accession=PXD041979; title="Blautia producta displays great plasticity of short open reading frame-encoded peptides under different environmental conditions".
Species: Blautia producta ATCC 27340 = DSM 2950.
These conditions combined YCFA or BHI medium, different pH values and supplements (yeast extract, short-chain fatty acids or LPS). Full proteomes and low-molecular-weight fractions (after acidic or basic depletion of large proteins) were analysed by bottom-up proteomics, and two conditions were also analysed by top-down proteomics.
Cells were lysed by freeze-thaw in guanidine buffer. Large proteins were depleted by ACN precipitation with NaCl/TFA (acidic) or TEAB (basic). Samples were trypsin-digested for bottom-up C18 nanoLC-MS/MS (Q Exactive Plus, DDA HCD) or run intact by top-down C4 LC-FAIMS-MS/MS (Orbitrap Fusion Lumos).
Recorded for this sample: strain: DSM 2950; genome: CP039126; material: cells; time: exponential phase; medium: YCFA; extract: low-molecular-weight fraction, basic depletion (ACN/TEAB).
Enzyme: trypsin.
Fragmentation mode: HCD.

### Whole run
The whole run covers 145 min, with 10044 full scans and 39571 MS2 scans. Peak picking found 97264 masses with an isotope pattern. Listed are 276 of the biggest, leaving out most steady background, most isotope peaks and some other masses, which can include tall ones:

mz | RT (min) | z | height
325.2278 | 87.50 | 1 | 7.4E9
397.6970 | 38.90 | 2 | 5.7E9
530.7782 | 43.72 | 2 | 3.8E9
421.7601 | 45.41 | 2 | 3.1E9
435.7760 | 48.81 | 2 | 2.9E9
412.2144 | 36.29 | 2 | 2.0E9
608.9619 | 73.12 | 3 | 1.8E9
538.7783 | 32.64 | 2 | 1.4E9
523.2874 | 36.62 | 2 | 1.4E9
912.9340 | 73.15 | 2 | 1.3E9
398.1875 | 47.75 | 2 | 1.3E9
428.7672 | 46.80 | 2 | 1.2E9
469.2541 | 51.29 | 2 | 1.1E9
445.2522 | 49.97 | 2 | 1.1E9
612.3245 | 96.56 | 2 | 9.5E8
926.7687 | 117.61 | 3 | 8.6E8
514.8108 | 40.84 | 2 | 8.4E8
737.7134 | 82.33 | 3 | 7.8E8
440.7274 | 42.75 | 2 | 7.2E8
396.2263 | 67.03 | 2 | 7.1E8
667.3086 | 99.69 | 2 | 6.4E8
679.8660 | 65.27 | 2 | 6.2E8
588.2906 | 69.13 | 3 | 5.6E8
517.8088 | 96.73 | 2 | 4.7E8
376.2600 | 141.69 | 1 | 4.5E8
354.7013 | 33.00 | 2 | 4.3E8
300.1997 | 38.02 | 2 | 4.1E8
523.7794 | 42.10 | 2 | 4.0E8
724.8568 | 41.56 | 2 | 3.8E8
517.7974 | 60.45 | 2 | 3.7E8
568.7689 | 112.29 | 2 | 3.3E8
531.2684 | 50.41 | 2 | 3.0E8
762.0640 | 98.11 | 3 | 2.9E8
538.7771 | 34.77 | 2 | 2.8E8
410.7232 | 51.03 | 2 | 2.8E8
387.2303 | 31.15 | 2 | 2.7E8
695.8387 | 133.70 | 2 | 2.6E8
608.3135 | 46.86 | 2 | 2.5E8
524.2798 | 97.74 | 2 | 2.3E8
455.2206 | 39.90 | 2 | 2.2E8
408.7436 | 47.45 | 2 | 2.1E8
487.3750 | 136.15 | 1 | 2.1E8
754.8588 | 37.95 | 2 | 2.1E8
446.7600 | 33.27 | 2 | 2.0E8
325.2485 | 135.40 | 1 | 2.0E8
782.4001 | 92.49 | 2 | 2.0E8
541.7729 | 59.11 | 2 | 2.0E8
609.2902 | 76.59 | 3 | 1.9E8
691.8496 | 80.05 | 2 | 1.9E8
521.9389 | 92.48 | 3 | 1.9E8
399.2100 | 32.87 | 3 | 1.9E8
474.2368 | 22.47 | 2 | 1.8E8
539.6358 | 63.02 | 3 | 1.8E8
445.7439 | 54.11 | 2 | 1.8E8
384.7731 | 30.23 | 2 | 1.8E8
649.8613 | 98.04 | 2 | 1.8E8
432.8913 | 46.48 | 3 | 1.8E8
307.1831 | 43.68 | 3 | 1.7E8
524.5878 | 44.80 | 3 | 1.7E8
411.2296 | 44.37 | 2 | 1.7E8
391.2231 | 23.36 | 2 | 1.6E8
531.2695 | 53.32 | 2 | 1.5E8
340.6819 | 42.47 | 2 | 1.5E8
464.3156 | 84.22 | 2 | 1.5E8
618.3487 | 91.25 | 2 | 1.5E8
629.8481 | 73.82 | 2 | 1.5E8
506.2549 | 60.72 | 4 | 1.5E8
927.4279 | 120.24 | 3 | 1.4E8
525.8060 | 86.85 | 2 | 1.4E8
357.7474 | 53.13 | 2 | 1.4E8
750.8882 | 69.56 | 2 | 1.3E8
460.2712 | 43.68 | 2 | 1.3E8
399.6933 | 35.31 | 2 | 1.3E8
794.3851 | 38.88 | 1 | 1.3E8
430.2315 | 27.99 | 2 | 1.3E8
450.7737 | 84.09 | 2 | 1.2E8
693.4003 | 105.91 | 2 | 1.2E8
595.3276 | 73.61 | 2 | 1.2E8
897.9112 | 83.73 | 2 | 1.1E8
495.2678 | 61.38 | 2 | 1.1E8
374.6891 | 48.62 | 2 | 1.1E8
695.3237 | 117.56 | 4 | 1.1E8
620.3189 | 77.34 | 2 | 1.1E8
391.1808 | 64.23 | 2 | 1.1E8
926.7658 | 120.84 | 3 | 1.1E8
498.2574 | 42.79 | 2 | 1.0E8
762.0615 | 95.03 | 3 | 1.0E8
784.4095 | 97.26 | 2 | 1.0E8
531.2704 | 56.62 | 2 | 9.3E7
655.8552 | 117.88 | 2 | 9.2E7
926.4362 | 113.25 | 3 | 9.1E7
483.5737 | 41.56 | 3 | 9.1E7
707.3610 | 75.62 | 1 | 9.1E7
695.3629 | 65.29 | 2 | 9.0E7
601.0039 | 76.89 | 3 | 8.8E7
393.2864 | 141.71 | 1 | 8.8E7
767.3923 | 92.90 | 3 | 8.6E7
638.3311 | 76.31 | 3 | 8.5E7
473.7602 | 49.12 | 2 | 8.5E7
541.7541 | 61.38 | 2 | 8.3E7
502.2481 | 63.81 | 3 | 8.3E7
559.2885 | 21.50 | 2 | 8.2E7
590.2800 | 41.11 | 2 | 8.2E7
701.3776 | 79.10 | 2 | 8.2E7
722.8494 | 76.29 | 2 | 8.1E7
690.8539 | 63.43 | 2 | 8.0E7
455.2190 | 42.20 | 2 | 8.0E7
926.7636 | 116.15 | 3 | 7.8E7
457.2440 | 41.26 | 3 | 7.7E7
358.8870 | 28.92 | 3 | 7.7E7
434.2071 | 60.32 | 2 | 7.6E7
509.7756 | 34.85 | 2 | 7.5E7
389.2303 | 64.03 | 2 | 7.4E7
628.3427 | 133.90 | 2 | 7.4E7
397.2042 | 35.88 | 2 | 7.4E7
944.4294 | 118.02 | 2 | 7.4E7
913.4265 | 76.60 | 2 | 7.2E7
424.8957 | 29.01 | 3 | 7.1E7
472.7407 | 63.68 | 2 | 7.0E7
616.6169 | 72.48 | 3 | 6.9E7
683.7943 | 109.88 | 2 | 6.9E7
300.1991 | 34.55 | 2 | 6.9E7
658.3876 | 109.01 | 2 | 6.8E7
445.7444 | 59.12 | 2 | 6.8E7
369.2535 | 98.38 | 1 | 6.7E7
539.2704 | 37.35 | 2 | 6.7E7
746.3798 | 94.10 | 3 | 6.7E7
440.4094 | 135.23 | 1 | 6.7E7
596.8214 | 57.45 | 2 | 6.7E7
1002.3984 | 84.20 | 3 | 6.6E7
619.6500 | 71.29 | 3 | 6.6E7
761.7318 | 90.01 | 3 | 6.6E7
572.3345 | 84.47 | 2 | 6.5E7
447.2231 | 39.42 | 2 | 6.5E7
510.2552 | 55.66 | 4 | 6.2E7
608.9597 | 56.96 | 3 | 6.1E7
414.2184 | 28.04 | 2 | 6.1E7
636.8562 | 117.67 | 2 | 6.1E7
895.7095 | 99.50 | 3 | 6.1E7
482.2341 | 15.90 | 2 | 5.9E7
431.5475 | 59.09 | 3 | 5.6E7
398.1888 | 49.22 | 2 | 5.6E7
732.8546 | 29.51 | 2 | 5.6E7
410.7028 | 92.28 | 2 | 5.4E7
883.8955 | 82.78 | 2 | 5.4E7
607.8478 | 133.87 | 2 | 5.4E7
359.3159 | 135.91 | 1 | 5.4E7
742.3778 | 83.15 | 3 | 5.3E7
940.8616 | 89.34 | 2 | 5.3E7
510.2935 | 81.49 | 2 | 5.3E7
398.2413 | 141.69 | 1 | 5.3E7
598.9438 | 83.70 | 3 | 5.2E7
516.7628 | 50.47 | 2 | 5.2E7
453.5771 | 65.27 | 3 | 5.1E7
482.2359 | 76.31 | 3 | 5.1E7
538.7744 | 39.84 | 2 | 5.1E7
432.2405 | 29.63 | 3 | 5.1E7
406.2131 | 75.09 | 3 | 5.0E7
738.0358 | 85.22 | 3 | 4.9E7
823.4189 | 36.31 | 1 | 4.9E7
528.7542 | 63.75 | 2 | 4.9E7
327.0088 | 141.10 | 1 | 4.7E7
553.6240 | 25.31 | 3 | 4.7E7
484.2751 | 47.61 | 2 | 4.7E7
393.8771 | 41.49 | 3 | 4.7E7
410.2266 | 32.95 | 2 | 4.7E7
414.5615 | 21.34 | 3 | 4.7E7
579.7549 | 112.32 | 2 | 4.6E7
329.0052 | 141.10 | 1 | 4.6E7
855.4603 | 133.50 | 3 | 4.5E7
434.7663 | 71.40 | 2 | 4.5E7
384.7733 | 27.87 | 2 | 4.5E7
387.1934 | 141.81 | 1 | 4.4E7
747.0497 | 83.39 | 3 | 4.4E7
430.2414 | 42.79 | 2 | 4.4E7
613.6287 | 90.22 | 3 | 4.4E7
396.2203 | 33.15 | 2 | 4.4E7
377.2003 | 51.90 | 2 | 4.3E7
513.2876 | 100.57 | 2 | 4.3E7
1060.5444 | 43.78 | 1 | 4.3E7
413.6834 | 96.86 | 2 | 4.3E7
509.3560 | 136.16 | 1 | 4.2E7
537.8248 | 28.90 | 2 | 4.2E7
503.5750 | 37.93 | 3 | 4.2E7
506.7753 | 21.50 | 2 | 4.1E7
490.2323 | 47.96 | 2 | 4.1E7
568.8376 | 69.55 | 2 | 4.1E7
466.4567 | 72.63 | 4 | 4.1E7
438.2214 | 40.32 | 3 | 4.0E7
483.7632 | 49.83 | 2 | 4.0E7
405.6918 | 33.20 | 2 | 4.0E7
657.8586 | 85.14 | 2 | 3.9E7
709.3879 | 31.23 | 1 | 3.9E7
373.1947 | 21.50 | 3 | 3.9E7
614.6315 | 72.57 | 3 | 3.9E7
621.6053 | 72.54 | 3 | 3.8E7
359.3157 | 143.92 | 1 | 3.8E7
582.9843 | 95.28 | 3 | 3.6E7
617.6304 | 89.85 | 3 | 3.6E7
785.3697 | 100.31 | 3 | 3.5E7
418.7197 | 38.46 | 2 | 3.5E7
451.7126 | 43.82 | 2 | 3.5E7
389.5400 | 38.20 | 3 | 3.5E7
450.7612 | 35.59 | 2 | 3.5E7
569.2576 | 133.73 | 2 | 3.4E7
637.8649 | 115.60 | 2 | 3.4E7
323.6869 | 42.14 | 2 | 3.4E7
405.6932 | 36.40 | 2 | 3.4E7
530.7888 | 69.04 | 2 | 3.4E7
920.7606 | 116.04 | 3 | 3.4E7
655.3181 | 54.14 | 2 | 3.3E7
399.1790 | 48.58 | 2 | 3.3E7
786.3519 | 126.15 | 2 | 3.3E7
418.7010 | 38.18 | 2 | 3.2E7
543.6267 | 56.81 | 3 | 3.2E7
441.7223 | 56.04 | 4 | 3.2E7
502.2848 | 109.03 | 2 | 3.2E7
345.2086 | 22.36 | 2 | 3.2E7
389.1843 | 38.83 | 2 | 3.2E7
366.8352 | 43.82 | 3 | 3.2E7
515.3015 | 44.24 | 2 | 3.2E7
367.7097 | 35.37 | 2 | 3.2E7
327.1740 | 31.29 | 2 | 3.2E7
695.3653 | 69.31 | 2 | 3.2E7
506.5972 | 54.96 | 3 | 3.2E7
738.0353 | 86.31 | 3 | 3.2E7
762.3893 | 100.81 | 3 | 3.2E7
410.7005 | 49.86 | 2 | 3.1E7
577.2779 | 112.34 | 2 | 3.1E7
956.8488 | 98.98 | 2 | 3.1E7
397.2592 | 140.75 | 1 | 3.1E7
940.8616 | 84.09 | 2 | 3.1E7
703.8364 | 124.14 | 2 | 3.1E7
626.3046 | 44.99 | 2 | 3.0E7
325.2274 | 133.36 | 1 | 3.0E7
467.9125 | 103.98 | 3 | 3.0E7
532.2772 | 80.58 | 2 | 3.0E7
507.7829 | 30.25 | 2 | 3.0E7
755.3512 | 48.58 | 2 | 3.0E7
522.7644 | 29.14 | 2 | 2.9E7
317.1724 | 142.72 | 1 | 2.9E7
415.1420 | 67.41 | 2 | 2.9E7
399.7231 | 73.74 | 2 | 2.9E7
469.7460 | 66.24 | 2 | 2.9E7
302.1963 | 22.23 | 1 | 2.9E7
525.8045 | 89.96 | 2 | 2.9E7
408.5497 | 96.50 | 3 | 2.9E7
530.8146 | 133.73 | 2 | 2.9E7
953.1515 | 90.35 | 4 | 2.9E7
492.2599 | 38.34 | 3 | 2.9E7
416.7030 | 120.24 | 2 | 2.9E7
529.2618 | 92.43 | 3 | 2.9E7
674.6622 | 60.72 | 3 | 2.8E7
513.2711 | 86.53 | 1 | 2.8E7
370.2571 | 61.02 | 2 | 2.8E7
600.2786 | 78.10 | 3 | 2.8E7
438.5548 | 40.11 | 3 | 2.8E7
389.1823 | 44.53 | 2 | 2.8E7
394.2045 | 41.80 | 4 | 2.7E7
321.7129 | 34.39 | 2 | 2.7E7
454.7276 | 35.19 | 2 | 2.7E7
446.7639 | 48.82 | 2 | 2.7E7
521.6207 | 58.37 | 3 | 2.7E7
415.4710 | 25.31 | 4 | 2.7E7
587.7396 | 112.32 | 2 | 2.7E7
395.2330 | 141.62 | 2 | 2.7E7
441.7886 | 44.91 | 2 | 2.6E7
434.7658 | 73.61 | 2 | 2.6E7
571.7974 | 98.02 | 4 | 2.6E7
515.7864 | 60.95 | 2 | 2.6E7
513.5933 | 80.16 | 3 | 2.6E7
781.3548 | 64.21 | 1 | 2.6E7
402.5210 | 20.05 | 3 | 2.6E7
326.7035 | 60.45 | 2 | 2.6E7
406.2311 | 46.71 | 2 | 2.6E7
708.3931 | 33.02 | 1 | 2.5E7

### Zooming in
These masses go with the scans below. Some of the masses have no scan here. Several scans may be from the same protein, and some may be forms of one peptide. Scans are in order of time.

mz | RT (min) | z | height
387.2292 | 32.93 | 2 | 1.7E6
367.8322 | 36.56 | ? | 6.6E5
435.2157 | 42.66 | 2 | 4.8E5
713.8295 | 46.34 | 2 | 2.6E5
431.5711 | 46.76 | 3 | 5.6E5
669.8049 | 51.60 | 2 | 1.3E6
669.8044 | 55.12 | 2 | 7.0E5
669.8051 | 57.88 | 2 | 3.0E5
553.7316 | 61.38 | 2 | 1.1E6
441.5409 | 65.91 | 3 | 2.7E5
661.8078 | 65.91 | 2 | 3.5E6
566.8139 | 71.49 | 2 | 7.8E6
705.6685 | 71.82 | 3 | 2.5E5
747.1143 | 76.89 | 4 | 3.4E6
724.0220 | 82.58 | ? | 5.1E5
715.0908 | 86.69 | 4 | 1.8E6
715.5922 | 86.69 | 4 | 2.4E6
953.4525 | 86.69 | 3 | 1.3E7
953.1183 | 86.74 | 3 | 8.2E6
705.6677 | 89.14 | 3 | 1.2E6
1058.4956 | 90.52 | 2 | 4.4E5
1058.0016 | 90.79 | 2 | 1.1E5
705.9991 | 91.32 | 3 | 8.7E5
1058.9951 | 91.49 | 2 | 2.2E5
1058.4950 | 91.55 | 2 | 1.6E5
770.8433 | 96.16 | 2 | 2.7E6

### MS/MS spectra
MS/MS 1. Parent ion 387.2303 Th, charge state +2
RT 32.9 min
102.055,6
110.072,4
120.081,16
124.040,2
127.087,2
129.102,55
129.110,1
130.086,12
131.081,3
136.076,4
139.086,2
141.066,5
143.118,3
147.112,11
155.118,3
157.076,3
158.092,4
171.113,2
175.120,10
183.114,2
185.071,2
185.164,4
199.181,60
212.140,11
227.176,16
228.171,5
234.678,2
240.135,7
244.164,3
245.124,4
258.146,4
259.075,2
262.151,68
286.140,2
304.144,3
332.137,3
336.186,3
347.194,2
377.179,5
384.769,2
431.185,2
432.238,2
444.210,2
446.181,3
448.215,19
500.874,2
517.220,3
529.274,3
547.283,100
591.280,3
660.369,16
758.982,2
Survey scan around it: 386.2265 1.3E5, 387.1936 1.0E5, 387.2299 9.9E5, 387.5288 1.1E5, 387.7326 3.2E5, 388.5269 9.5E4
ID: IIVADSR [very high]
Ion assignments: 175.12 y1 | 262.15 y2 | 377.18 y3 | 448.22 y4 | 547.28 y5 | 660.37 y6 | 227.18 b2 | 158.09 y1-NH3 | 245.12 y2-NH3 | 431.19 y4-NH3 | 529.27 y5-H2O | 199.18 a2 | 143.12 internal VA-CO | 171.11 internal VA | 286.14 internal VAD

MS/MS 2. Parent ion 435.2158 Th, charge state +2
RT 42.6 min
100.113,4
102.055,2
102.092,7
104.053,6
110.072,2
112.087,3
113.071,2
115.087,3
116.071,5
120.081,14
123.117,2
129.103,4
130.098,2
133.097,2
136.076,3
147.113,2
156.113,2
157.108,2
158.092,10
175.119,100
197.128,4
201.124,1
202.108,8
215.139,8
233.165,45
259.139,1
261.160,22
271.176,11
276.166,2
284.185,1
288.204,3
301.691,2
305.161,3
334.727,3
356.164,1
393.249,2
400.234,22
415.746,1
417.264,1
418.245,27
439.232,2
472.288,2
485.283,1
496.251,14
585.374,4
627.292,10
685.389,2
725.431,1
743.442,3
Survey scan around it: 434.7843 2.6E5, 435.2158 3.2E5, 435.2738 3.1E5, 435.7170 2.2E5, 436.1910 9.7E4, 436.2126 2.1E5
ID: ELMGYTR [high]
Ion assignments: 175.12 y1 | 276.17 y2 | 439.23 y3 | 496.25 y4 | 627.29 y5 | 157.11 y1-H2O | 158.09 y1-NH3 | 259.14 y2-NH3 | 356.16 b3-H2O | 102.06 a1 | 215.14 a2 | 104.05 imm(M) | 112.09 imm(R-NH3) | 136.08 imm(Y)

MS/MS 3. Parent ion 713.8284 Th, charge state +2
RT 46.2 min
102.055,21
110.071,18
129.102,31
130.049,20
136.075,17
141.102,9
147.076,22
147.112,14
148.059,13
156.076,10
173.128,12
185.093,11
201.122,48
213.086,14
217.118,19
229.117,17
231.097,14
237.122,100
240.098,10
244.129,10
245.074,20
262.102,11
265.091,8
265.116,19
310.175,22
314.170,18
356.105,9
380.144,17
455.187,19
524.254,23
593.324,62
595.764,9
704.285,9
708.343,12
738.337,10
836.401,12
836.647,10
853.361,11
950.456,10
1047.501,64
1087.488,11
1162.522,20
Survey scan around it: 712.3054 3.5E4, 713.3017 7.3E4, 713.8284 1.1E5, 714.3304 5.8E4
ID: TYDPNQDPSVYK [very high]
Ion assignments: 147.11 y1 | 310.18 y2 | 593.32 y5 | 708.34 y6 | 836.40 y7 | 950.46 y8 | 1047.50 y9 | 524.25 y9 2+ | 1162.52 y10 | 265.12 b2 | 380.14 b3 | 129.10 y1-H2O | 237.12 a2 | 213.09 internal DP | 455.19 internal DPNQ | 136.08 imm(Y)

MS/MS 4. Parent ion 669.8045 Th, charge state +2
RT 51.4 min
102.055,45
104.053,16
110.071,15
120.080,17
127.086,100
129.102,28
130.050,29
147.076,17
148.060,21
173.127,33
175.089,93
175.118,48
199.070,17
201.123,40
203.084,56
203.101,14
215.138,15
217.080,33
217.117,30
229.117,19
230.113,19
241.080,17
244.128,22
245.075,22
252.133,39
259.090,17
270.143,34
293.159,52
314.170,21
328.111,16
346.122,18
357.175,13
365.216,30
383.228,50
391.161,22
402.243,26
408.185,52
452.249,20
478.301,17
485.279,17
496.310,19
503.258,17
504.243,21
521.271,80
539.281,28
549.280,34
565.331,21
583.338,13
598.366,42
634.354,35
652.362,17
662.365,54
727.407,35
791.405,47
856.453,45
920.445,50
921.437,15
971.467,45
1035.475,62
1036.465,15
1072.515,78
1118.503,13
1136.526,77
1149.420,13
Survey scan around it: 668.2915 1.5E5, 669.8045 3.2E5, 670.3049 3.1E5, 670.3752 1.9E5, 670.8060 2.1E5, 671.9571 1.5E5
ID: AMTDEELM[+15.9949]QVR [very high]
Ion assignments: 175.12 y1 | 402.24 y3 | 549.28 y4 | 662.37 y5 | 791.41 y6 | 920.45 y7 | 1035.48 y8 | 1136.53 y9 | 203.08 b2 | 485.28 y4-CH4SO | 598.37 y5-CH4SO | 727.41 y6-CH4SO | 856.45 y7-CH4SO | 1118.50 y9-H2O | 175.09 a2 | 328.11 internal TDE-H2O | 346.12 internal TDE | 102.06 imm(E) | 104.05 imm(M)

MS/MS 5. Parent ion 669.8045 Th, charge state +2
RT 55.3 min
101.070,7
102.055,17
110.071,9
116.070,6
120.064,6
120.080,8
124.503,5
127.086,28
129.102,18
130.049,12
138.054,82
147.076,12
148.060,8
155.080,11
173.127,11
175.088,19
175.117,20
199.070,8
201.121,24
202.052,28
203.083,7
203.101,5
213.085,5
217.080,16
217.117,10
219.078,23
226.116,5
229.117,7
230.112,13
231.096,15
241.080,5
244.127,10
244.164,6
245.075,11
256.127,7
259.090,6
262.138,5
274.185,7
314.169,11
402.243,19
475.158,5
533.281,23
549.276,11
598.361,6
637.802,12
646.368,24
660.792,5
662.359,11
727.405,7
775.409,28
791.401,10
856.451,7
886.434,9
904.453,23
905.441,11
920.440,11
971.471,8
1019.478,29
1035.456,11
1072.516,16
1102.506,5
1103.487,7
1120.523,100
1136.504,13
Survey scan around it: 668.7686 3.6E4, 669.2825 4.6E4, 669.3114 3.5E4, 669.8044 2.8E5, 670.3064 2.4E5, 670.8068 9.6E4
ID: AM[+15.9949]TDEELMQVR [very high]
Ion assignments: 175.12 y1 | 274.19 y2 | 402.24 y3 | 533.28 y4 | 646.37 y5 | 775.41 y6 | 904.45 y7 | 1019.48 y8 | 1120.52 y9 | 219.08 b2 | 886.43 y7-H2O | 1102.51 y9-H2O | 1103.49 y9-NH3 | 155.08 b2-CH4SO | 256.13 b3-CH4SO | 637.80 prec-CH4SO 2+ | 660.79 prec-H2O 2+ | 101.07 imm(Q) | 102.06 imm(E)

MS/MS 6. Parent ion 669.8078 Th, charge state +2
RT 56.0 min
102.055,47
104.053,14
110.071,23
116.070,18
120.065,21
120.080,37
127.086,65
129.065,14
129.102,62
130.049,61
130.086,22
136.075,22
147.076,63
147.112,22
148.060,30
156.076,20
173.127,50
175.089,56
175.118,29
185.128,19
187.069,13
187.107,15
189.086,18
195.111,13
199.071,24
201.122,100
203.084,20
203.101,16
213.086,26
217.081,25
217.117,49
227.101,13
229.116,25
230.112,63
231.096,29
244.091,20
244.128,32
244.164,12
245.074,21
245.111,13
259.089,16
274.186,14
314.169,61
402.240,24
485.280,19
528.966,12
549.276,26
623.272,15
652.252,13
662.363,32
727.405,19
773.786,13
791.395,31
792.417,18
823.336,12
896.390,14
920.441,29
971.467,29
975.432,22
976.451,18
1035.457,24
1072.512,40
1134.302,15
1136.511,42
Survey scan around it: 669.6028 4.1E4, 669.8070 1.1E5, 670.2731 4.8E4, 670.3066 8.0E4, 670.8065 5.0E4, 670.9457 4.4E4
The same precursor as scan 4, but 5 min later. The peaks in common include that scan's y1, y3, y4, y5, y6, y7, y8 and y9.
ID: AMTDEELM[+15.9949]QVR [very high]
Ion assignments: 175.12 y1 | 274.19 y2 | 402.24 y3 | 549.28 y4 | 662.36 y5 | 791.40 y6 | 920.44 y7 | 1035.46 y8 | 1136.51 y9 | 203.08 b2 | 485.28 y4-CH4SO | 727.41 y6-CH4SO | 971.47 y8-CH4SO | 1072.51 y9-CH4SO | 175.09 a2 | 102.06 imm(E) | 104.05 imm(M)

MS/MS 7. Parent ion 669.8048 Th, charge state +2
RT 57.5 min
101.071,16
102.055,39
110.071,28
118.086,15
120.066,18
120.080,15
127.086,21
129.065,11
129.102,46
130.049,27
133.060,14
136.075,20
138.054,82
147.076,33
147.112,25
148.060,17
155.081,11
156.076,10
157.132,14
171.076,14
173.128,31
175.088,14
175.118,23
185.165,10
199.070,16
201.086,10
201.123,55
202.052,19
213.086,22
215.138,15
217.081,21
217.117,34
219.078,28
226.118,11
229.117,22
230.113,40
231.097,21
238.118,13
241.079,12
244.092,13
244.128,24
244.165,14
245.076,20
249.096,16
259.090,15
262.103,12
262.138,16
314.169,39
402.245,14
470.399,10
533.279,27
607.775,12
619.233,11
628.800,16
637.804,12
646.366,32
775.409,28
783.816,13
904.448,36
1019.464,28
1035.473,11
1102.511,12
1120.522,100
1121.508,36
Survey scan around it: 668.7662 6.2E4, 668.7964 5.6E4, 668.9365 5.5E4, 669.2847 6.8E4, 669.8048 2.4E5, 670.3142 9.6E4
The same precursor as scan 5, but 2 min later. Shared peaks include that scan's y1, y3, y4, y5, y6, y7, y8 and y9.
ID: AM[+15.9949]TDEELMQVR [very high]
Ion assignments: 175.12 y1 | 402.25 y3 | 533.28 y4 | 646.37 y5 | 775.41 y6 | 904.45 y7 | 1019.46 y8 | 1120.52 y9 | 219.08 b2 | 1102.51 y9-H2O | 155.08 b2-CH4SO | 637.80 prec-CH4SO 2+ | 101.07 imm(Q) | 102.06 imm(E)

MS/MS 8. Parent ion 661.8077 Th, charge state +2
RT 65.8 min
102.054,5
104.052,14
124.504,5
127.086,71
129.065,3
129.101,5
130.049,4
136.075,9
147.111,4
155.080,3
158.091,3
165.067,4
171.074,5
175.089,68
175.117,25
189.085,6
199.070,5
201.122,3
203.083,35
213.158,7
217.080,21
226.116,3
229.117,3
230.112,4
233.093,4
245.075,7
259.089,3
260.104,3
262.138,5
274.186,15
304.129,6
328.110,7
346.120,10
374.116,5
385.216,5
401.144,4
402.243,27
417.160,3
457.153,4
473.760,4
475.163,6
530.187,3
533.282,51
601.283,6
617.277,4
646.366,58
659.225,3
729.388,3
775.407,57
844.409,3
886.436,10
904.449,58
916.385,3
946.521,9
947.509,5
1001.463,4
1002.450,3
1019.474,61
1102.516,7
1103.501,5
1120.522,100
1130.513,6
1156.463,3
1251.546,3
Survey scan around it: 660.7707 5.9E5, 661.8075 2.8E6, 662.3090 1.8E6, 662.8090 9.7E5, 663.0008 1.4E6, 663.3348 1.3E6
Against scan 4, this peptide measures about 15.99 Da lighter. Recurring here: that scan's b2, y1 and y3. Shifted by that mass: scan 4's y4 to 533.28, y5 to 646.37, y6 to 775.41, y7 to 904.45, y8 to 1019.47.
ID: AMTDEELMQVR [very high]
Ion assignments: 175.12 y1 | 274.19 y2 | 402.24 y3 | 533.28 y4 | 646.37 y5 | 775.41 y6 | 904.45 y7 | 1019.47 y8 | 1120.52 y9 | 203.08 b2 | 304.13 b3 | 158.09 y1-NH3 | 385.22 y3-NH3 | 886.44 y7-H2O | 1001.46 y8-H2O | 1002.45 y8-NH3 | 1102.52 y9-H2O | 1103.50 y9-NH3 | 617.28 y10-H2O 2+ | 401.14 b4-H2O | 530.19 b5-H2O | 659.23 b6-H2O | 175.09 a2 | 189.09 internal TD-CO | 199.07 internal TD-H2O | 217.08 internal TD | 233.09 internal MT | 245.08 internal DE | 259.09 internal EE | 260.10 internal MQ | 328.11 internal TDE-H2O | 346.12 internal TDE | 374.12 internal DEE | 475.16 internal TDEE | 102.05 imm(E) | 104.05 imm(M)

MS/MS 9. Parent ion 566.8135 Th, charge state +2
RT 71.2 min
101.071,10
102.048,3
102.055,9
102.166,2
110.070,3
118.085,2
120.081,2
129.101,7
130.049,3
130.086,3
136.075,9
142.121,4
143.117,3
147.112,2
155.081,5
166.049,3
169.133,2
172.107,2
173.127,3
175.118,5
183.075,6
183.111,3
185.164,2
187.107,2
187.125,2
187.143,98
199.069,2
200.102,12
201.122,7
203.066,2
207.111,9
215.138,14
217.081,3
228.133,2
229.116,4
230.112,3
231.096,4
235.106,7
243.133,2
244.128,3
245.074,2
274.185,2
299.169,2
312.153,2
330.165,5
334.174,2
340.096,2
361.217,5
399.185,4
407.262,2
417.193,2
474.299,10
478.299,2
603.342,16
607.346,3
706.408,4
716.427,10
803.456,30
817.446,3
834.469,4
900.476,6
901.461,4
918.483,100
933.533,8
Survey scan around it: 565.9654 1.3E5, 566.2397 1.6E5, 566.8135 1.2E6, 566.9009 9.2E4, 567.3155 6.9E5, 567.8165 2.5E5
ID: TIDSLELSVR [very high]
Ion assignments: 175.12 y1 | 274.19 y2 | 361.22 y3 | 474.30 y4 | 603.34 y5 | 716.43 y6 | 803.46 y7 | 918.48 y8 | 215.14 b2 | 330.17 b3 | 417.19 b4 | 900.48 y8-H2O | 901.46 y8-NH3 | 312.15 b3-H2O | 399.19 b4-H2O | 187.14 a2 | 173.13 internal SL-CO | 183.11 internal SL-H2O | 187.11 internal SV | 201.12 internal SL | 203.07 internal DS | 229.12 internal ID | 243.13 internal LE | 102.06 imm(E)

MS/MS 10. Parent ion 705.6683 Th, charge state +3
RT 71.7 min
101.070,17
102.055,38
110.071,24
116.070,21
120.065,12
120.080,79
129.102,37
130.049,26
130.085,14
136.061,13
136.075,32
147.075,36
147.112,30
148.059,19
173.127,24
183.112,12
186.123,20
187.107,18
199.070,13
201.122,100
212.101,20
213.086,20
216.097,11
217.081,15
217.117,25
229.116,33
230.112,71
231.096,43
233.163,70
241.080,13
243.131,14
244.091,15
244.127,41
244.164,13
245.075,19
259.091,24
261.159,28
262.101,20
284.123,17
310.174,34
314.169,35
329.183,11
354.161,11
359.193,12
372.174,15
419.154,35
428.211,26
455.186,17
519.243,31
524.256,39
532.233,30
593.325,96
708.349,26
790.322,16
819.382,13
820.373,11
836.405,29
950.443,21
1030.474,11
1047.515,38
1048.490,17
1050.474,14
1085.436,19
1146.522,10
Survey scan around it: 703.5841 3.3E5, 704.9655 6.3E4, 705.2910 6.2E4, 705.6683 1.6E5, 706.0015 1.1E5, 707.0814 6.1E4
Compared with scan 3, this peptide measures about 688.34 Da heavier. Recurring here: that scan's y1, y2, y5, y6, y7, y8, y9 and y9 2+.
ID: FIEEIGTYDPNQDPSVYK [very high]
Ion assignments: 147.11 y1 | 310.17 y2 | 593.33 y5 | 708.35 y6 | 836.41 y7 | 950.44 y8 | 1047.52 y9 | 524.26 y9 2+ | 261.16 b2 | 519.24 b4 | 129.10 y1-H2O | 130.09 y1-NH3 | 147.08 y2-NH3 2+ | 819.38 y7-NH3 | 1030.47 y9-NH3 | 1050.47 b9-H2O | 233.16 a2 | 354.16 internal IEE-H2O | 372.17 internal IEE | 455.19 internal DPNQ | 101.07 imm(Q) | 102.06 imm(E) | 120.08 imm(F) | 136.08 imm(Y)

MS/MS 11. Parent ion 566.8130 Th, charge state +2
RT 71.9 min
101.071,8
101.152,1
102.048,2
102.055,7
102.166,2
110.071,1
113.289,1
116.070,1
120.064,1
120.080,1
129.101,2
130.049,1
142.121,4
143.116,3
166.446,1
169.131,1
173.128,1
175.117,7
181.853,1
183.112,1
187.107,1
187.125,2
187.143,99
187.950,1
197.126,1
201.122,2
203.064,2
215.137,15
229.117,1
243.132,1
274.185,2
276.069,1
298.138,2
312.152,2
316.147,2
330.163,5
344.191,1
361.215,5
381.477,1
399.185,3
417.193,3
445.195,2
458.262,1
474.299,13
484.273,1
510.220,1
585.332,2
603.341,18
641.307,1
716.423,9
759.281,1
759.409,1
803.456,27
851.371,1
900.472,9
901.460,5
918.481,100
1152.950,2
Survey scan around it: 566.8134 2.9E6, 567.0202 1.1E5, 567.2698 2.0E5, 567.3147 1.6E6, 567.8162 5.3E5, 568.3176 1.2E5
The same precursor as scan 9. Shared peaks include scan 9's y1, y2, y3, y4, y5, y6, y7 and y8.
ID: TIDSLELSVR [very high]
Ion assignments: 175.12 y1 | 274.19 y2 | 361.22 y3 | 474.30 y4 | 603.34 y5 | 716.42 y6 | 803.46 y7 | 918.48 y8 | 215.14 b2 | 330.16 b3 | 417.19 b4 | 344.19 y3-NH3 | 585.33 y5-H2O | 900.47 y8-H2O | 901.46 y8-NH3 | 197.13 b2-H2O | 312.15 b3-H2O | 399.19 b4-H2O | 641.31 b6-H2O | 187.14 a2 | 173.13 internal SL-CO | 183.11 internal SL-H2O | 187.11 internal SV | 201.12 internal SL | 203.06 internal DS | 229.12 internal ID | 243.13 internal LE | 298.14 internal IDS-H2O | 316.15 internal IDS | 102.06 imm(E)

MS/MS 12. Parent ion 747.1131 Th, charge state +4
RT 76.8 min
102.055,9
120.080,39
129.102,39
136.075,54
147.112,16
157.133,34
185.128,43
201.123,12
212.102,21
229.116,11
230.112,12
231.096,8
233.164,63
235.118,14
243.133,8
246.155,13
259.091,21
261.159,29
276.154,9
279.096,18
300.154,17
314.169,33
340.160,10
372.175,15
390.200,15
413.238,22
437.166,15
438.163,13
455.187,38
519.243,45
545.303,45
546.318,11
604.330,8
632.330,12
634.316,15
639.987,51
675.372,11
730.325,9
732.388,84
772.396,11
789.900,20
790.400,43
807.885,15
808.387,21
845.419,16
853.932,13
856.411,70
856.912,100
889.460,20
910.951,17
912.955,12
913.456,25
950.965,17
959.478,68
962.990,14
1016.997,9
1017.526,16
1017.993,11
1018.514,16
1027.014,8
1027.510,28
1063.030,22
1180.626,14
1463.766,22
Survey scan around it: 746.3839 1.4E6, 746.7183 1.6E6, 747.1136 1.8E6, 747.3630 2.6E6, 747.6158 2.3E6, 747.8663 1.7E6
Against scan 10, the neutral mass is about 870.44 Da heavier. The peaks in common include that scan's b2, b4 and y1. Moved by the same mass, divided by the ion's charge: that scan's y2 to 1180.63 (y10 here), y5 to 1463.77 (y13 here), y9 2+ to 959.48 (y17 2+ here).
ID: FIEEIGTYDPNQDPSVYKVDEEAAKK [very high]
Ion assignments: 147.11 y1 | 546.32 y5 | 675.37 y6 | 889.46 y8 | 1180.63 y10 | 1463.77 y13 | 732.39 y13 2+ | 789.90 y14 2+ | 853.93 y15 2+ | 910.95 y16 2+ | 959.48 y17 2+ | 639.99 y17 3+ | 1017.00 y18 2+ | 261.16 b2 | 390.20 b3 | 519.24 b4 | 632.33 b5 | 790.40 b7 | 129.10 y1-H2O | 845.42 y15-NH3 2+ | 950.97 y17-NH3 2+ | 233.16 a2 | 604.33 a5 | 212.10 internal PN | 231.10 internal EE-CO | 243.13 internal IE | 259.09 internal EE | 279.10 internal YD | 300.15 internal EIG | 340.16 internal PNQ | 372.18 internal IEE | 437.17 internal GTYD | 455.19 internal DPNQ | 102.06 imm(E) | 120.08 imm(F) | 136.08 imm(Y)

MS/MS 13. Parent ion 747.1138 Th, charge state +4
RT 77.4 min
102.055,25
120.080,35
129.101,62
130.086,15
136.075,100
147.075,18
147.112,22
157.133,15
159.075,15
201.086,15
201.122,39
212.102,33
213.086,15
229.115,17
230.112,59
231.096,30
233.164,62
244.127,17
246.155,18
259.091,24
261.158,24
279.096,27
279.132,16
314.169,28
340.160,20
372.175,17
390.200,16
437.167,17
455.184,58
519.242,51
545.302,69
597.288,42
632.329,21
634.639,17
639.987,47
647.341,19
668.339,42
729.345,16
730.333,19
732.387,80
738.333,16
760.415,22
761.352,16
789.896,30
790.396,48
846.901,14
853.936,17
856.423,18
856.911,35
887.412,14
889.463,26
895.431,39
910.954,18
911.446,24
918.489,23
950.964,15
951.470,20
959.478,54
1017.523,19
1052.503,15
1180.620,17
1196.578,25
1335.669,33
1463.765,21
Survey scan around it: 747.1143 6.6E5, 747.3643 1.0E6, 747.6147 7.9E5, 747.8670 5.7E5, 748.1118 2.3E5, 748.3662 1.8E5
The same precursor as scan 12. Shared peaks include that scan's y10, y13, y13 2+, y14 2+, y15 2+, y16 2+, y17 2+ and y17 3+.
ID: FIEEIGTYDPNQDPSVYKVDEEAAKK [very high]
Ion assignments: 147.11 y1 | 889.46 y8 | 1180.62 y10 | 1463.77 y13 | 732.39 y13 2+ | 789.90 y14 2+ | 853.94 y15 2+ | 910.95 y16 2+ | 959.48 y17 2+ | 639.99 y17 3+ | 261.16 b2 | 390.20 b3 | 519.24 b4 | 632.33 b5 | 790.40 b7 | 129.10 y1-H2O | 130.09 y1-NH3 | 950.96 y17-NH3 2+ | 233.16 a2 | 340.16 internal PNQ | 372.18 internal IEE | 437.17 internal GTYD | 455.18 internal DPNQ | 102.06 imm(E) | 120.08 imm(F) | 136.08 imm(Y) | 951.47 y17-NH3 2+ isotope

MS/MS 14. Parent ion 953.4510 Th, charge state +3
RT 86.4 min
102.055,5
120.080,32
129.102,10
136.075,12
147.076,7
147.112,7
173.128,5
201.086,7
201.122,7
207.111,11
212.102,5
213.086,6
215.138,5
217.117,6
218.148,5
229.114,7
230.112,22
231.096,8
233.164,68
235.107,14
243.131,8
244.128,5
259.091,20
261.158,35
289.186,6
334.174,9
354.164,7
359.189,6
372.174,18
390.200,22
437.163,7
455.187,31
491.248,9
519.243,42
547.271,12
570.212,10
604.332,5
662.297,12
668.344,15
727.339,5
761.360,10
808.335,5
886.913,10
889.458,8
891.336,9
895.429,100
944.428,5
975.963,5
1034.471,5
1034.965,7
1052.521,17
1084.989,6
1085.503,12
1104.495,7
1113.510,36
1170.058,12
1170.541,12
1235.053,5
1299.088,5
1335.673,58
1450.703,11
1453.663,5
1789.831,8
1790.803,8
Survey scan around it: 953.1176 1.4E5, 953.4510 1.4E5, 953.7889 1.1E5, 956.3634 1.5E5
ID: FIEEIGTYDPNQDPSVYKVDEEAAK at M+1 [very high]
Ion assignments: 147.11 y1 | 218.15 y2 | 289.19 y3 | 547.27 y5 | 662.30 y6 | 761.36 y7 | 889.46 y8 | 1052.52 y9 | 1335.67 y12 | 668.34 y12 2+ | 1450.70 y13 | 1789.83 y16 | 895.43 y16 2+ | 1034.47 y18 2+ | 1084.99 y19 2+ | 1113.51 y20 2+ | 1170.06 y21 2+ | 1299.09 y23 2+ | 261.16 b2 | 390.20 b3 | 519.24 b4 | 129.10 y1-H2O | 201.12 y2-NH3 | 886.91 y16-NH3 2+ | 944.43 y17-NH3 2+ | 1104.50 y20-H2O 2+ | 233.16 a2 | 491.25 a4 | 201.09 internal EA | 212.10 internal PN | 213.09 internal DP | 215.14 internal IE-CO | 231.10 internal EE-CO | 243.13 internal IE | 259.09 internal EE | 354.16 internal IEE-H2O | 372.17 internal IEE | 437.16 internal GTYD | 455.19 internal DPNQ | 102.06 imm(E) | 120.08 imm(F) | 136.08 imm(Y) | 1034.97 y18 2+ isotope

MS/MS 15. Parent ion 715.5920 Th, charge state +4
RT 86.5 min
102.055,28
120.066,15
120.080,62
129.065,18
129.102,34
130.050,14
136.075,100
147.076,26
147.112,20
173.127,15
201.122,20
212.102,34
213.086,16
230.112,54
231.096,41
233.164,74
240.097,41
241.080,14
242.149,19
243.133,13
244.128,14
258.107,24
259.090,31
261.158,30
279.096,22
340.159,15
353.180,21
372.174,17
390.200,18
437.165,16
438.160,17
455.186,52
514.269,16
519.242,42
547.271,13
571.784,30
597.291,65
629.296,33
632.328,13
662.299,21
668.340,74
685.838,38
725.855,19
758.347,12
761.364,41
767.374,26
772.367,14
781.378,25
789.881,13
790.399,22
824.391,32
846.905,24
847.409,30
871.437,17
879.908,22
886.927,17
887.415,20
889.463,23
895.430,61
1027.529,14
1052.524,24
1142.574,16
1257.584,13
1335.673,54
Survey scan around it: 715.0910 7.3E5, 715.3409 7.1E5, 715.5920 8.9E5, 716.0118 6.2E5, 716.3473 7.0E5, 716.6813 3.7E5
ID: FIEEIGTYDPNQDPSVYKVDEEAAK at M+2 [very high]
Ion assignments: 147.11 y1 | 547.27 y5 | 662.30 y6 | 761.36 y7 | 889.46 y8 | 1052.52 y9 | 1335.67 y12 | 668.34 y12 2+ | 725.86 y13 2+ | 789.88 y14 2+ | 846.91 y15 2+ | 895.43 y16 2+ | 597.29 y16 3+ | 261.16 b2 | 390.20 b3 | 519.24 b4 | 632.33 b5 | 790.40 b7 | 129.10 y1-H2O | 201.12 y2-NH3 | 871.44 y8-H2O | 781.38 y14-NH3 2+ | 886.93 y16-NH3 2+ | 233.16 a2 | 212.10 internal PN | 213.09 internal DP | 231.10 internal EE-CO | 241.08 internal EE-H2O | 243.13 internal IE | 259.09 internal EE | 279.10 internal YD | 340.16 internal PNQ | 372.17 internal IEE | 437.17 internal GTYD | 455.19 internal DPNQ | 102.06 imm(E) | 120.08 imm(F) | 136.08 imm(Y) | 847.41 y15 2+ isotope

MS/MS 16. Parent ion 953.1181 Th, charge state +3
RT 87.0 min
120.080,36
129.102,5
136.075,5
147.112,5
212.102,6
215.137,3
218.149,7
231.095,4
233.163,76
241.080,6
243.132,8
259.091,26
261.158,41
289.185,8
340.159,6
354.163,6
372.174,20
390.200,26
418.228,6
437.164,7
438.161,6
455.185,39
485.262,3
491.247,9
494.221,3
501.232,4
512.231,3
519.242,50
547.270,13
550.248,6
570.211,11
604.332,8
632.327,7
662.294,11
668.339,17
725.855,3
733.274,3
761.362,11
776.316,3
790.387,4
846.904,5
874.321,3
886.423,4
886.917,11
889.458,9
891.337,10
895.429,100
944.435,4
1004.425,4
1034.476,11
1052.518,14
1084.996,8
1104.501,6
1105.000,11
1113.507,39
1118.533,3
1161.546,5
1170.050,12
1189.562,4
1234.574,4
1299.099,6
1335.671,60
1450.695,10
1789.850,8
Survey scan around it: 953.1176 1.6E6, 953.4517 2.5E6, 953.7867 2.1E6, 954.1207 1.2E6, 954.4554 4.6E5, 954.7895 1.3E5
Compared with scan 12, the neutral mass is about 128.09 Da lighter. The peaks in common include scan 12's b2, b3, b4, b5, b7 and y1. Shifted by that mass: scan 12's y5 to 418.23 (y4 here), y6 to 547.27 (y5 here), y8 to 761.36 (y7 here), y10 to 1052.52 (y9 here), y13 to 1335.67 (y12 here).
ID: FIEEIGTYDPNQDPSVYKVDEEAAK [very high]
Ion assignments: 147.11 y1 | 218.15 y2 | 289.19 y3 | 418.23 y4 | 547.27 y5 | 662.29 y6 | 761.36 y7 | 889.46 y8 | 1052.52 y9 | 1335.67 y12 | 668.34 y12 2+ | 1450.70 y13 | 725.86 y13 2+ | 846.90 y15 2+ | 1789.85 y16 | 895.43 y16 2+ | 1034.48 y18 2+ | 1085.00 y19 2+ | 1113.51 y20 2+ | 1170.05 y21 2+ | 1234.57 y22 2+ | 1299.10 y23 2+ | 261.16 b2 | 390.20 b3 | 519.24 b4 | 632.33 b5 | 790.39 b7 | 129.10 y1-H2O | 886.42 y16-H2O 2+ | 886.92 y16-NH3 2+ | 944.44 y17-NH3 2+ | 1104.50 y20-H2O 2+ | 1105.00 y20-NH3 2+ | 1161.55 y21-NH3 2+ | 501.23 b4-H2O | 233.16 a2 | 491.25 a4 | 604.33 a5 | 212.10 internal PN | 215.14 internal IE-CO | 231.10 internal EE-CO | 241.08 internal EE-H2O | 243.13 internal IE | 259.09 internal EE | 340.16 internal PNQ | 354.16 internal IEE-H2O | 372.17 internal IEE | 437.16 internal GTYD | 455.19 internal DPNQ | 120.08 imm(F) | 136.08 imm(Y)

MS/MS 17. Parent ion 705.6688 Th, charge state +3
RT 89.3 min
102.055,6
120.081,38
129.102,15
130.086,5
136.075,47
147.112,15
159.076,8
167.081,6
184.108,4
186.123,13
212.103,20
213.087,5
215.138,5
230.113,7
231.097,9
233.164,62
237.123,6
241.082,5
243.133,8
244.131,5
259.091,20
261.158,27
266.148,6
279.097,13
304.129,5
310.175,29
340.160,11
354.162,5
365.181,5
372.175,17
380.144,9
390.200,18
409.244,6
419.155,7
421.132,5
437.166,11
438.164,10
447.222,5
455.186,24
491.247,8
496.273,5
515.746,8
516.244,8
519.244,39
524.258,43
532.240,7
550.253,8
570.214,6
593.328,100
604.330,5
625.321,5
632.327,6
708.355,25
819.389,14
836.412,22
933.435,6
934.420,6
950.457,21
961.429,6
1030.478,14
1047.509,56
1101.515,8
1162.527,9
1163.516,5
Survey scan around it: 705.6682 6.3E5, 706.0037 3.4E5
Same precursor as scan 10, but 18 min later. Recurring here: scan 10's y1, y2, y5, y6, y7, y8, y9 and y9 2+.
ID: FIEEIGTYDPNQDPSVYK [very high]
Ion assignments: 147.11 y1 | 310.18 y2 | 409.24 y3 | 496.27 y4 | 593.33 y5 | 708.36 y6 | 836.41 y7 | 950.46 y8 | 1047.51 y9 | 524.26 y9 2+ | 1162.53 y10 | 261.16 b2 | 390.20 b3 | 519.24 b4 | 632.33 b5 | 129.10 y1-H2O | 130.09 y1-NH3 | 819.39 y7-NH3 | 933.44 y8-NH3 | 1030.48 y9-NH3 | 515.75 y9-NH3 2+ | 233.16 a2 | 491.25 a4 | 604.33 a5 | 159.08 internal GT | 184.11 internal PN-CO | 212.10 internal PN | 213.09 internal DP | 215.14 internal IE-CO | 231.10 internal EE-CO | 241.08 internal EE-H2O | 243.13 internal IE | 259.09 internal EE | 279.10 internal YD | 340.16 internal PNQ | 354.16 internal IEE-H2O | 372.18 internal IEE | 380.14 internal TYD | 437.17 internal GTYD | 447.22 internal PSVY | 455.19 internal DPNQ | 102.06 imm(E) | 120.08 imm(F) | 136.08 imm(Y) | 516.24 y9-NH3 2+ isotope

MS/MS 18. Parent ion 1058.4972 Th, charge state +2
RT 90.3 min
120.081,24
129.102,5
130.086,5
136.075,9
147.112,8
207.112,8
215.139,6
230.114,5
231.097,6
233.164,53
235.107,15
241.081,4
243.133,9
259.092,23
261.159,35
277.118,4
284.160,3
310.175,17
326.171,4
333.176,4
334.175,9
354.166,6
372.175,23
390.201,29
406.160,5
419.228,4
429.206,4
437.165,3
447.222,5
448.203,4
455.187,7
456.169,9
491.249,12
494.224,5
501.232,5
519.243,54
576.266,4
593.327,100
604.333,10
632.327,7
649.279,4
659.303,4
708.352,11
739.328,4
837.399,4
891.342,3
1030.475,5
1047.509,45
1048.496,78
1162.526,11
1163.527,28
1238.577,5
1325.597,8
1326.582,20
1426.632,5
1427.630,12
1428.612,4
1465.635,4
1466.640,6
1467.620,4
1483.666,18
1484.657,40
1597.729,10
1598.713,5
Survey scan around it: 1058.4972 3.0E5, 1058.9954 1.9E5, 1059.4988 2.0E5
Against scan 17, this peptide measures about 1.00 Da heavier. Shared peaks include that scan's b2, b3, b4, b5, y1, y2, y5 and y6. Moved by the same mass: that scan's y7 to 837.40, y9 to 1048.50, y10 to 1163.53.
ID: FIEEIGTYDPNQ[+0.9840]DPSVYK [moderate] or FIEEIGTYDPN[+0.9840]QDPSVYK [very low]
The fragments leave the site open.
Ion assignments for the leading candidate: 147.11 y1 | 310.18 y2 | 593.33 y5 | 708.35 y6 | 837.40 y7 | 1048.50 y9 | 1163.53 y10 | 1326.58 y11 | 1427.63 y12 | 1484.66 y13 | 1597.73 y14 | 261.16 b2 | 390.20 b3 | 519.24 b4 | 632.33 b5 | 129.10 y1-H2O | 130.09 y1-NH3 | 1030.48 y9-H2O | 1466.64 y13-H2O | 1467.62 y13-NH3 | 501.23 b4-H2O | 233.16 a2 | 491.25 a4 | 604.33 a5 | 215.14 internal IE-CO | 231.10 internal EE-CO | 241.08 internal EE-H2O | 243.13 internal IE | 259.09 internal EE | 284.16 internal PSV | 354.17 internal IEE-H2O | 372.18 internal IEE | 437.17 internal GTYD | 447.22 internal PSVY | 456.17 internal DPNQ[+0.9840] | 120.08 imm(F) | 136.08 imm(Y)

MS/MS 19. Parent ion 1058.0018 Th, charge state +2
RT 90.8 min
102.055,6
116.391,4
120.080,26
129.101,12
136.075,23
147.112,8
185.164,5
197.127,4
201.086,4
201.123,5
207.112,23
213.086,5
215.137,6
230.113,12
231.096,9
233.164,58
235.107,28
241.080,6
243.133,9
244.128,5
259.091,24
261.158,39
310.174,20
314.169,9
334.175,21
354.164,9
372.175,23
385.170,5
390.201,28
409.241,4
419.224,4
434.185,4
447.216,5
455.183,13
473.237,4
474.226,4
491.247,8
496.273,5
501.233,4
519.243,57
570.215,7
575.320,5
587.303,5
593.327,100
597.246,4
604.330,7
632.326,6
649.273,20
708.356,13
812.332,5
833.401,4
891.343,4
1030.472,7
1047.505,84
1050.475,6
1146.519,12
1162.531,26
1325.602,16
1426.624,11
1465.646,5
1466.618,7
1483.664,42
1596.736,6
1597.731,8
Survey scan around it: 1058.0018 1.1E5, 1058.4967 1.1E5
Same neutral mass as scan 17, at another charge, but 2 min later. The peaks in common include scan 17's y1, y2, y3, y4, y5, y6, y9 and y10.
ID: FIEEIGTYDPNQDPSVYK [very high]
Ion assignments: 147.11 y1 | 310.17 y2 | 409.24 y3 | 496.27 y4 | 593.33 y5 | 708.36 y6 | 1047.51 y9 | 1162.53 y10 | 1325.60 y11 | 1483.66 y13 | 1596.74 y14 | 261.16 b2 | 390.20 b3 | 519.24 b4 | 632.33 b5 | 129.10 y1-H2O | 575.32 y5-H2O | 1030.47 y9-NH3 | 1465.65 y13-H2O | 501.23 b4-H2O | 1050.48 b9-H2O | 233.16 a2 | 491.25 a4 | 604.33 a5 | 213.09 internal DP | 215.14 internal IE-CO | 231.10 internal EE-CO | 241.08 internal EE-H2O | 243.13 internal IE | 259.09 internal EE | 354.16 internal IEE-H2O | 372.18 internal IEE | 455.18 internal DPNQ | 102.06 imm(E) | 120.08 imm(F) | 136.08 imm(Y) | 1597.73 y14 isotope

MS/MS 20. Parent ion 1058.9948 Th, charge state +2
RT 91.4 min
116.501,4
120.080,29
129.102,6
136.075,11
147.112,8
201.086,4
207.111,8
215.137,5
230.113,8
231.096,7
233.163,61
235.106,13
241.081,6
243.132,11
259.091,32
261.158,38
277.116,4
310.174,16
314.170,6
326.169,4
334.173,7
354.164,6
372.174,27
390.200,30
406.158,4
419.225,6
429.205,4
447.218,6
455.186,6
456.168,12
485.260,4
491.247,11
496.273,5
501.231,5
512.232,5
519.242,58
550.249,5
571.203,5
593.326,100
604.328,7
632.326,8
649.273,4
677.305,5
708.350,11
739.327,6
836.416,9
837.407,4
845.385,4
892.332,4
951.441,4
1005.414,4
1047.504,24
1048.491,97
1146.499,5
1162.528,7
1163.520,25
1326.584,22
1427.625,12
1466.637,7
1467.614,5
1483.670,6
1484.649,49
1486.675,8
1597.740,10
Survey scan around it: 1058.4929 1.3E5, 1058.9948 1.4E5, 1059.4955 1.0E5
ID: FIEEIGTYDPN[+0.9840]QDPSVYK at M+1 [moderate] or FIEEIGTYDPNQ[+0.9840]DPSVYK at M+1 [very low]
Ion assignments for the leading candidate: 147.11 y1 | 310.17 y2 | 496.27 y4 | 593.33 y5 | 708.35 y6 | 836.42 y7 | 951.44 y8 | 1048.49 y9 | 1163.52 y10 | 1326.58 y11 | 1427.63 y12 | 1484.65 y13 | 1597.74 y14 | 261.16 b2 | 390.20 b3 | 519.24 b4 | 632.33 b5 | 129.10 y1-H2O | 1146.50 y10-NH3 | 1466.64 y13-H2O | 1467.61 y13-NH3 | 501.23 b4-H2O | 233.16 a2 | 491.25 a4 | 604.33 a5 | 215.14 internal IE-CO | 231.10 internal EE-CO | 241.08 internal EE-H2O | 243.13 internal IE | 259.09 internal EE | 354.16 internal IEE-H2O | 372.17 internal IEE | 447.22 internal PSVY | 456.17 internal DPN[+0.9840]Q | 485.26 internal IEEI | 120.08 imm(F) | 136.08 imm(Y)

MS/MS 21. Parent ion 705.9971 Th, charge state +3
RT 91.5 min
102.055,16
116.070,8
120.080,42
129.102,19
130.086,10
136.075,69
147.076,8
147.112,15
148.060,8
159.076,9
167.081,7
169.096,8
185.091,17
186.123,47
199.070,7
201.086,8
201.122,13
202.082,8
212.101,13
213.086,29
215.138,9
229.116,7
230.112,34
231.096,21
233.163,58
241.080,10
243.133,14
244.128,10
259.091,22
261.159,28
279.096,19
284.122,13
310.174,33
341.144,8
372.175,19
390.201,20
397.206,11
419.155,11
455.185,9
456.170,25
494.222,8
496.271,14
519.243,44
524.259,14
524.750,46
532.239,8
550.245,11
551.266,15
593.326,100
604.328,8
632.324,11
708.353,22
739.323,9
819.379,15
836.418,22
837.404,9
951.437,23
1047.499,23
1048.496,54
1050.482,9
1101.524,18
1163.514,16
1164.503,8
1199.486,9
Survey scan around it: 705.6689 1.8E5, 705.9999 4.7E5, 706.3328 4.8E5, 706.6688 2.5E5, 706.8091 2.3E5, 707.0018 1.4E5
Relative to scan 19, this peptide measures about 0.98 Da heavier. Recurring here: that scan's b3, b4, b5, y1, y2, y4, y5 and y6. Shifted by that mass: that scan's y9 to 1048.50, y10 to 1163.51.
ID: FIEEIGTYDPN[+0.9840]QDPSVYK [moderate] or FIEEIGTYDPNQ[+0.9840]DPSVYK [very low]
The fragments leave the site open.
Ion assignments for the leading candidate: 147.11 y1 | 310.17 y2 | 496.27 y4 | 593.33 y5 | 708.35 y6 | 836.42 y7 | 951.44 y8 | 1048.50 y9 | 524.75 y9 2+ | 1163.51 y10 | 261.16 b2 | 390.20 b3 | 519.24 b4 | 632.32 b5 | 129.10 y1-H2O | 130.09 y1-NH3 | 147.08 y2-NH3 2+ | 819.38 y7-NH3 | 1050.48 b9-H2O | 233.16 a2 | 604.33 a5 | 159.08 internal GT | 167.08 internal PS-H2O | 185.09 internal PS | 213.09 internal DP | 215.14 internal IE-CO | 231.10 internal EE-CO | 241.08 internal EE-H2O | 243.13 internal IE | 259.09 internal EE | 279.10 internal YD | 341.14 internal PN[+0.9840]Q | 372.18 internal IEE | 456.17 internal DPN[+0.9840]Q | 102.06 imm(E) | 120.08 imm(F) | 136.08 imm(Y)

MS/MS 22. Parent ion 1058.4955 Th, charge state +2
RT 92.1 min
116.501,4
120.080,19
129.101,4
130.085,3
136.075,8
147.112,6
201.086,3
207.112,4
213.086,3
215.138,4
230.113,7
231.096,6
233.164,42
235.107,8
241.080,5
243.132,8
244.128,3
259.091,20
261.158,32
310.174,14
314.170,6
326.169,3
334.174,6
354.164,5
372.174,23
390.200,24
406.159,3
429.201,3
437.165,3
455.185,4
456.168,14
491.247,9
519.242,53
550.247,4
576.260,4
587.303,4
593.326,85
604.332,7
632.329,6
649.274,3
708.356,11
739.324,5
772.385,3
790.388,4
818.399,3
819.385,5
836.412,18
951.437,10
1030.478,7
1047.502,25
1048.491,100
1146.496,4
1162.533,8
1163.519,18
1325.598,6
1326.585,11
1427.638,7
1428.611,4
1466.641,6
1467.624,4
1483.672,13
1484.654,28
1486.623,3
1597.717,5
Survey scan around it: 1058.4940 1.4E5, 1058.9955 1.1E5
Compared with scan 19, the neutral mass is about 0.99 Da heavier. The peaks in common include that scan's b2, b3, b4, b5, y1, y2, y5 and y6. Shifted by that mass: scan 19's y9 to 1048.49, y10 to 1163.52, y11 to 1326.59, y13 to 1484.65, y14 to 1597.72.
ID: FIEEIGTYDPN[+0.9840]QDPSVYK [very high]
Ion assignments: 147.11 y1 | 310.17 y2 | 593.33 y5 | 708.36 y6 | 836.41 y7 | 951.44 y8 | 1048.49 y9 | 1163.52 y10 | 1326.59 y11 | 1427.64 y12 | 1484.65 y13 | 1597.72 y14 | 261.16 b2 | 390.20 b3 | 519.24 b4 | 632.33 b5 | 790.39 b7 | 129.10 y1-H2O | 130.09 y1-NH3 | 818.40 y7-H2O | 819.39 y7-NH3 | 1030.48 y9-H2O | 1146.50 y10-NH3 | 1466.64 y13-H2O | 1467.62 y13-NH3 | 772.39 b7-H2O | 233.16 a2 | 491.25 a4 | 604.33 a5 | 213.09 internal DP | 215.14 internal IE-CO | 231.10 internal EE-CO | 241.08 internal EE-H2O | 243.13 internal IE | 259.09 internal EE | 354.16 internal IEE-H2O | 372.17 internal IEE | 437.17 internal GTYD | 456.17 internal DPN[+0.9840]Q | 120.08 imm(F) | 136.08 imm(Y)

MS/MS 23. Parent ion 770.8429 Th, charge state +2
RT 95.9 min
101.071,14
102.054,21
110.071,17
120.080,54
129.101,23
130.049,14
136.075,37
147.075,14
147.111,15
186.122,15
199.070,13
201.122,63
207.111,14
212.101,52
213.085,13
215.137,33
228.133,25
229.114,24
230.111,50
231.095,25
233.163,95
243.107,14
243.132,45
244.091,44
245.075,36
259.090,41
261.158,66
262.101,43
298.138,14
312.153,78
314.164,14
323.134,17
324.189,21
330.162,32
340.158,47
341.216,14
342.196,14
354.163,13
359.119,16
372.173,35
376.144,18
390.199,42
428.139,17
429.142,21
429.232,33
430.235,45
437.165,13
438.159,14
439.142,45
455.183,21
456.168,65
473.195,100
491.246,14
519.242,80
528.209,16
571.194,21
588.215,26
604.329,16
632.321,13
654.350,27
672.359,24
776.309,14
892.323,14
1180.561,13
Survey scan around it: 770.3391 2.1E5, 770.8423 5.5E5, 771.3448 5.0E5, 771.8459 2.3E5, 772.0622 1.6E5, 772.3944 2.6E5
Relative to scan 10, the neutral mass is about 574.31 Da lighter. Shared peaks include scan 10's b2 and b4. Moved by the same mass: that scan's y9 to 473.20 (y4 here).
ID: FIEEIGTYDPNQD [very high]
Ion assignments: 262.10 y2 | 376.14 y3 | 473.20 y4 | 588.22 y5 | 261.16 b2 | 390.20 b3 | 519.24 b4 | 632.32 b5 | 244.09 y2-H2O | 245.08 y2-NH3 | 359.12 y3-NH3 | 455.18 y4-H2O | 456.17 y4-NH3 | 571.19 y5-NH3 | 892.32 y8-NH3 | 233.16 a2 | 491.25 a4 | 604.33 a5 | 212.10 internal PN | 213.09 internal DP | 215.14 internal IE-CO | 231.10 internal EE-CO | 243.11 internal NQ | 243.13 internal IE | 259.09 internal EE | 340.16 internal PNQ | 354.16 internal IEE-H2O | 372.17 internal IEE | 437.17 internal GTYD | 101.07 imm(Q) | 102.05 imm(E) | 120.08 imm(F) | 136.08 imm(Y)

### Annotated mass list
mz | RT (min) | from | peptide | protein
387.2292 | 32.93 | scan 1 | IIVADSR | rpsP
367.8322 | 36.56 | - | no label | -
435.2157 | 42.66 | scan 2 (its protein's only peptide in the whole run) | ELMGYTR | Helix-turn-helix transcriptional regulator (A0ABX6J255) (rests on one peptide)
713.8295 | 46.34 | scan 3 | TYDPNQDPSVYK | rpsP
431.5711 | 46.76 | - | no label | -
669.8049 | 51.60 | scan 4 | AMTDEELM[+15.9949]QVR | RNA polymerase alpha subunit C-terminal domain-containing protein (A0ABX6JAL9)
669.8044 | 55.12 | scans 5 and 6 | AM[+15.9949]TDEELMQVR | RNA polymerase alpha subunit C-terminal domain-containing protein (A0ABX6JAL9)
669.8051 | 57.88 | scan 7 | AM[+15.9949]TDEELMQVR | RNA polymerase alpha subunit C-terminal domain-containing protein (A0ABX6JAL9)
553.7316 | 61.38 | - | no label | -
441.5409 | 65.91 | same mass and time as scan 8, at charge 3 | AMTDEELMQVR | RNA polymerase alpha subunit C-terminal domain-containing protein (A0ABX6JAL9)
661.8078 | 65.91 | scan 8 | AMTDEELMQVR | RNA polymerase alpha subunit C-terminal domain-containing protein (A0ABX6JAL9)
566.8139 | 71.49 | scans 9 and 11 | TIDSLELSVR | RNA polymerase alpha subunit C-terminal domain-containing protein (A0ABX6JAL9)
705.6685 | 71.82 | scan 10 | FIEEIGTYDPNQDPSVYK | rpsP
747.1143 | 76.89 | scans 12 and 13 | FIEEIGTYDPNQDPSVYKVDEEAAKK | rpsP
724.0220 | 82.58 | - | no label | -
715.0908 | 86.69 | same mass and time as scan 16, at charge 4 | FIEEIGTYDPNQDPSVYKVDEEAAK | rpsP
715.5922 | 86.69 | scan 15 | FIEEIGTYDPNQDPSVYKVDEEAAK at M+2 | rpsP
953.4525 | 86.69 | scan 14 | FIEEIGTYDPNQDPSVYKVDEEAAK at M+1 | rpsP
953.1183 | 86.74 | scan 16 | FIEEIGTYDPNQDPSVYKVDEEAAK | rpsP
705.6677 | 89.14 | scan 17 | FIEEIGTYDPNQDPSVYK | rpsP
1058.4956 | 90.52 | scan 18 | FIEEIGTYDPNQ[+0.9840]DPSVYK (site uncertain) | rpsP
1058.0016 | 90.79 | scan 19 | FIEEIGTYDPNQDPSVYK | rpsP
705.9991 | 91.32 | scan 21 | FIEEIGTYDPN[+0.9840]QDPSVYK (site uncertain) | rpsP
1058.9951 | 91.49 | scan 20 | FIEEIGTYDPN[+0.9840]QDPSVYK at M+1 (uncertain) | rpsP
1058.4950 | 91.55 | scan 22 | FIEEIGTYDPN[+0.9840]QDPSVYK | rpsP
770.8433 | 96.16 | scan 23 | FIEEIGTYDPNQD | rpsP

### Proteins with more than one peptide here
- Scans 1, 3, 10, 12, 13, 14, 15, 16, 17, 18, 19, 20, 21, 22 and 23: 6 peptides of Small ribosomal subunit protein bS16 (rpsP, A0ABX6J5R7). These scans cover residues 20-26 and 33-58 of its 81 residues.
- Scans 4, 5, 6, 7, 8, 9 and 11: 2 peptides of RNA polymerase alpha subunit C-terminal domain-containing protein (GXM18_17685, A0ABX6JAL9). These scans cover residues 88-97 and 115-125 of its 143 residues.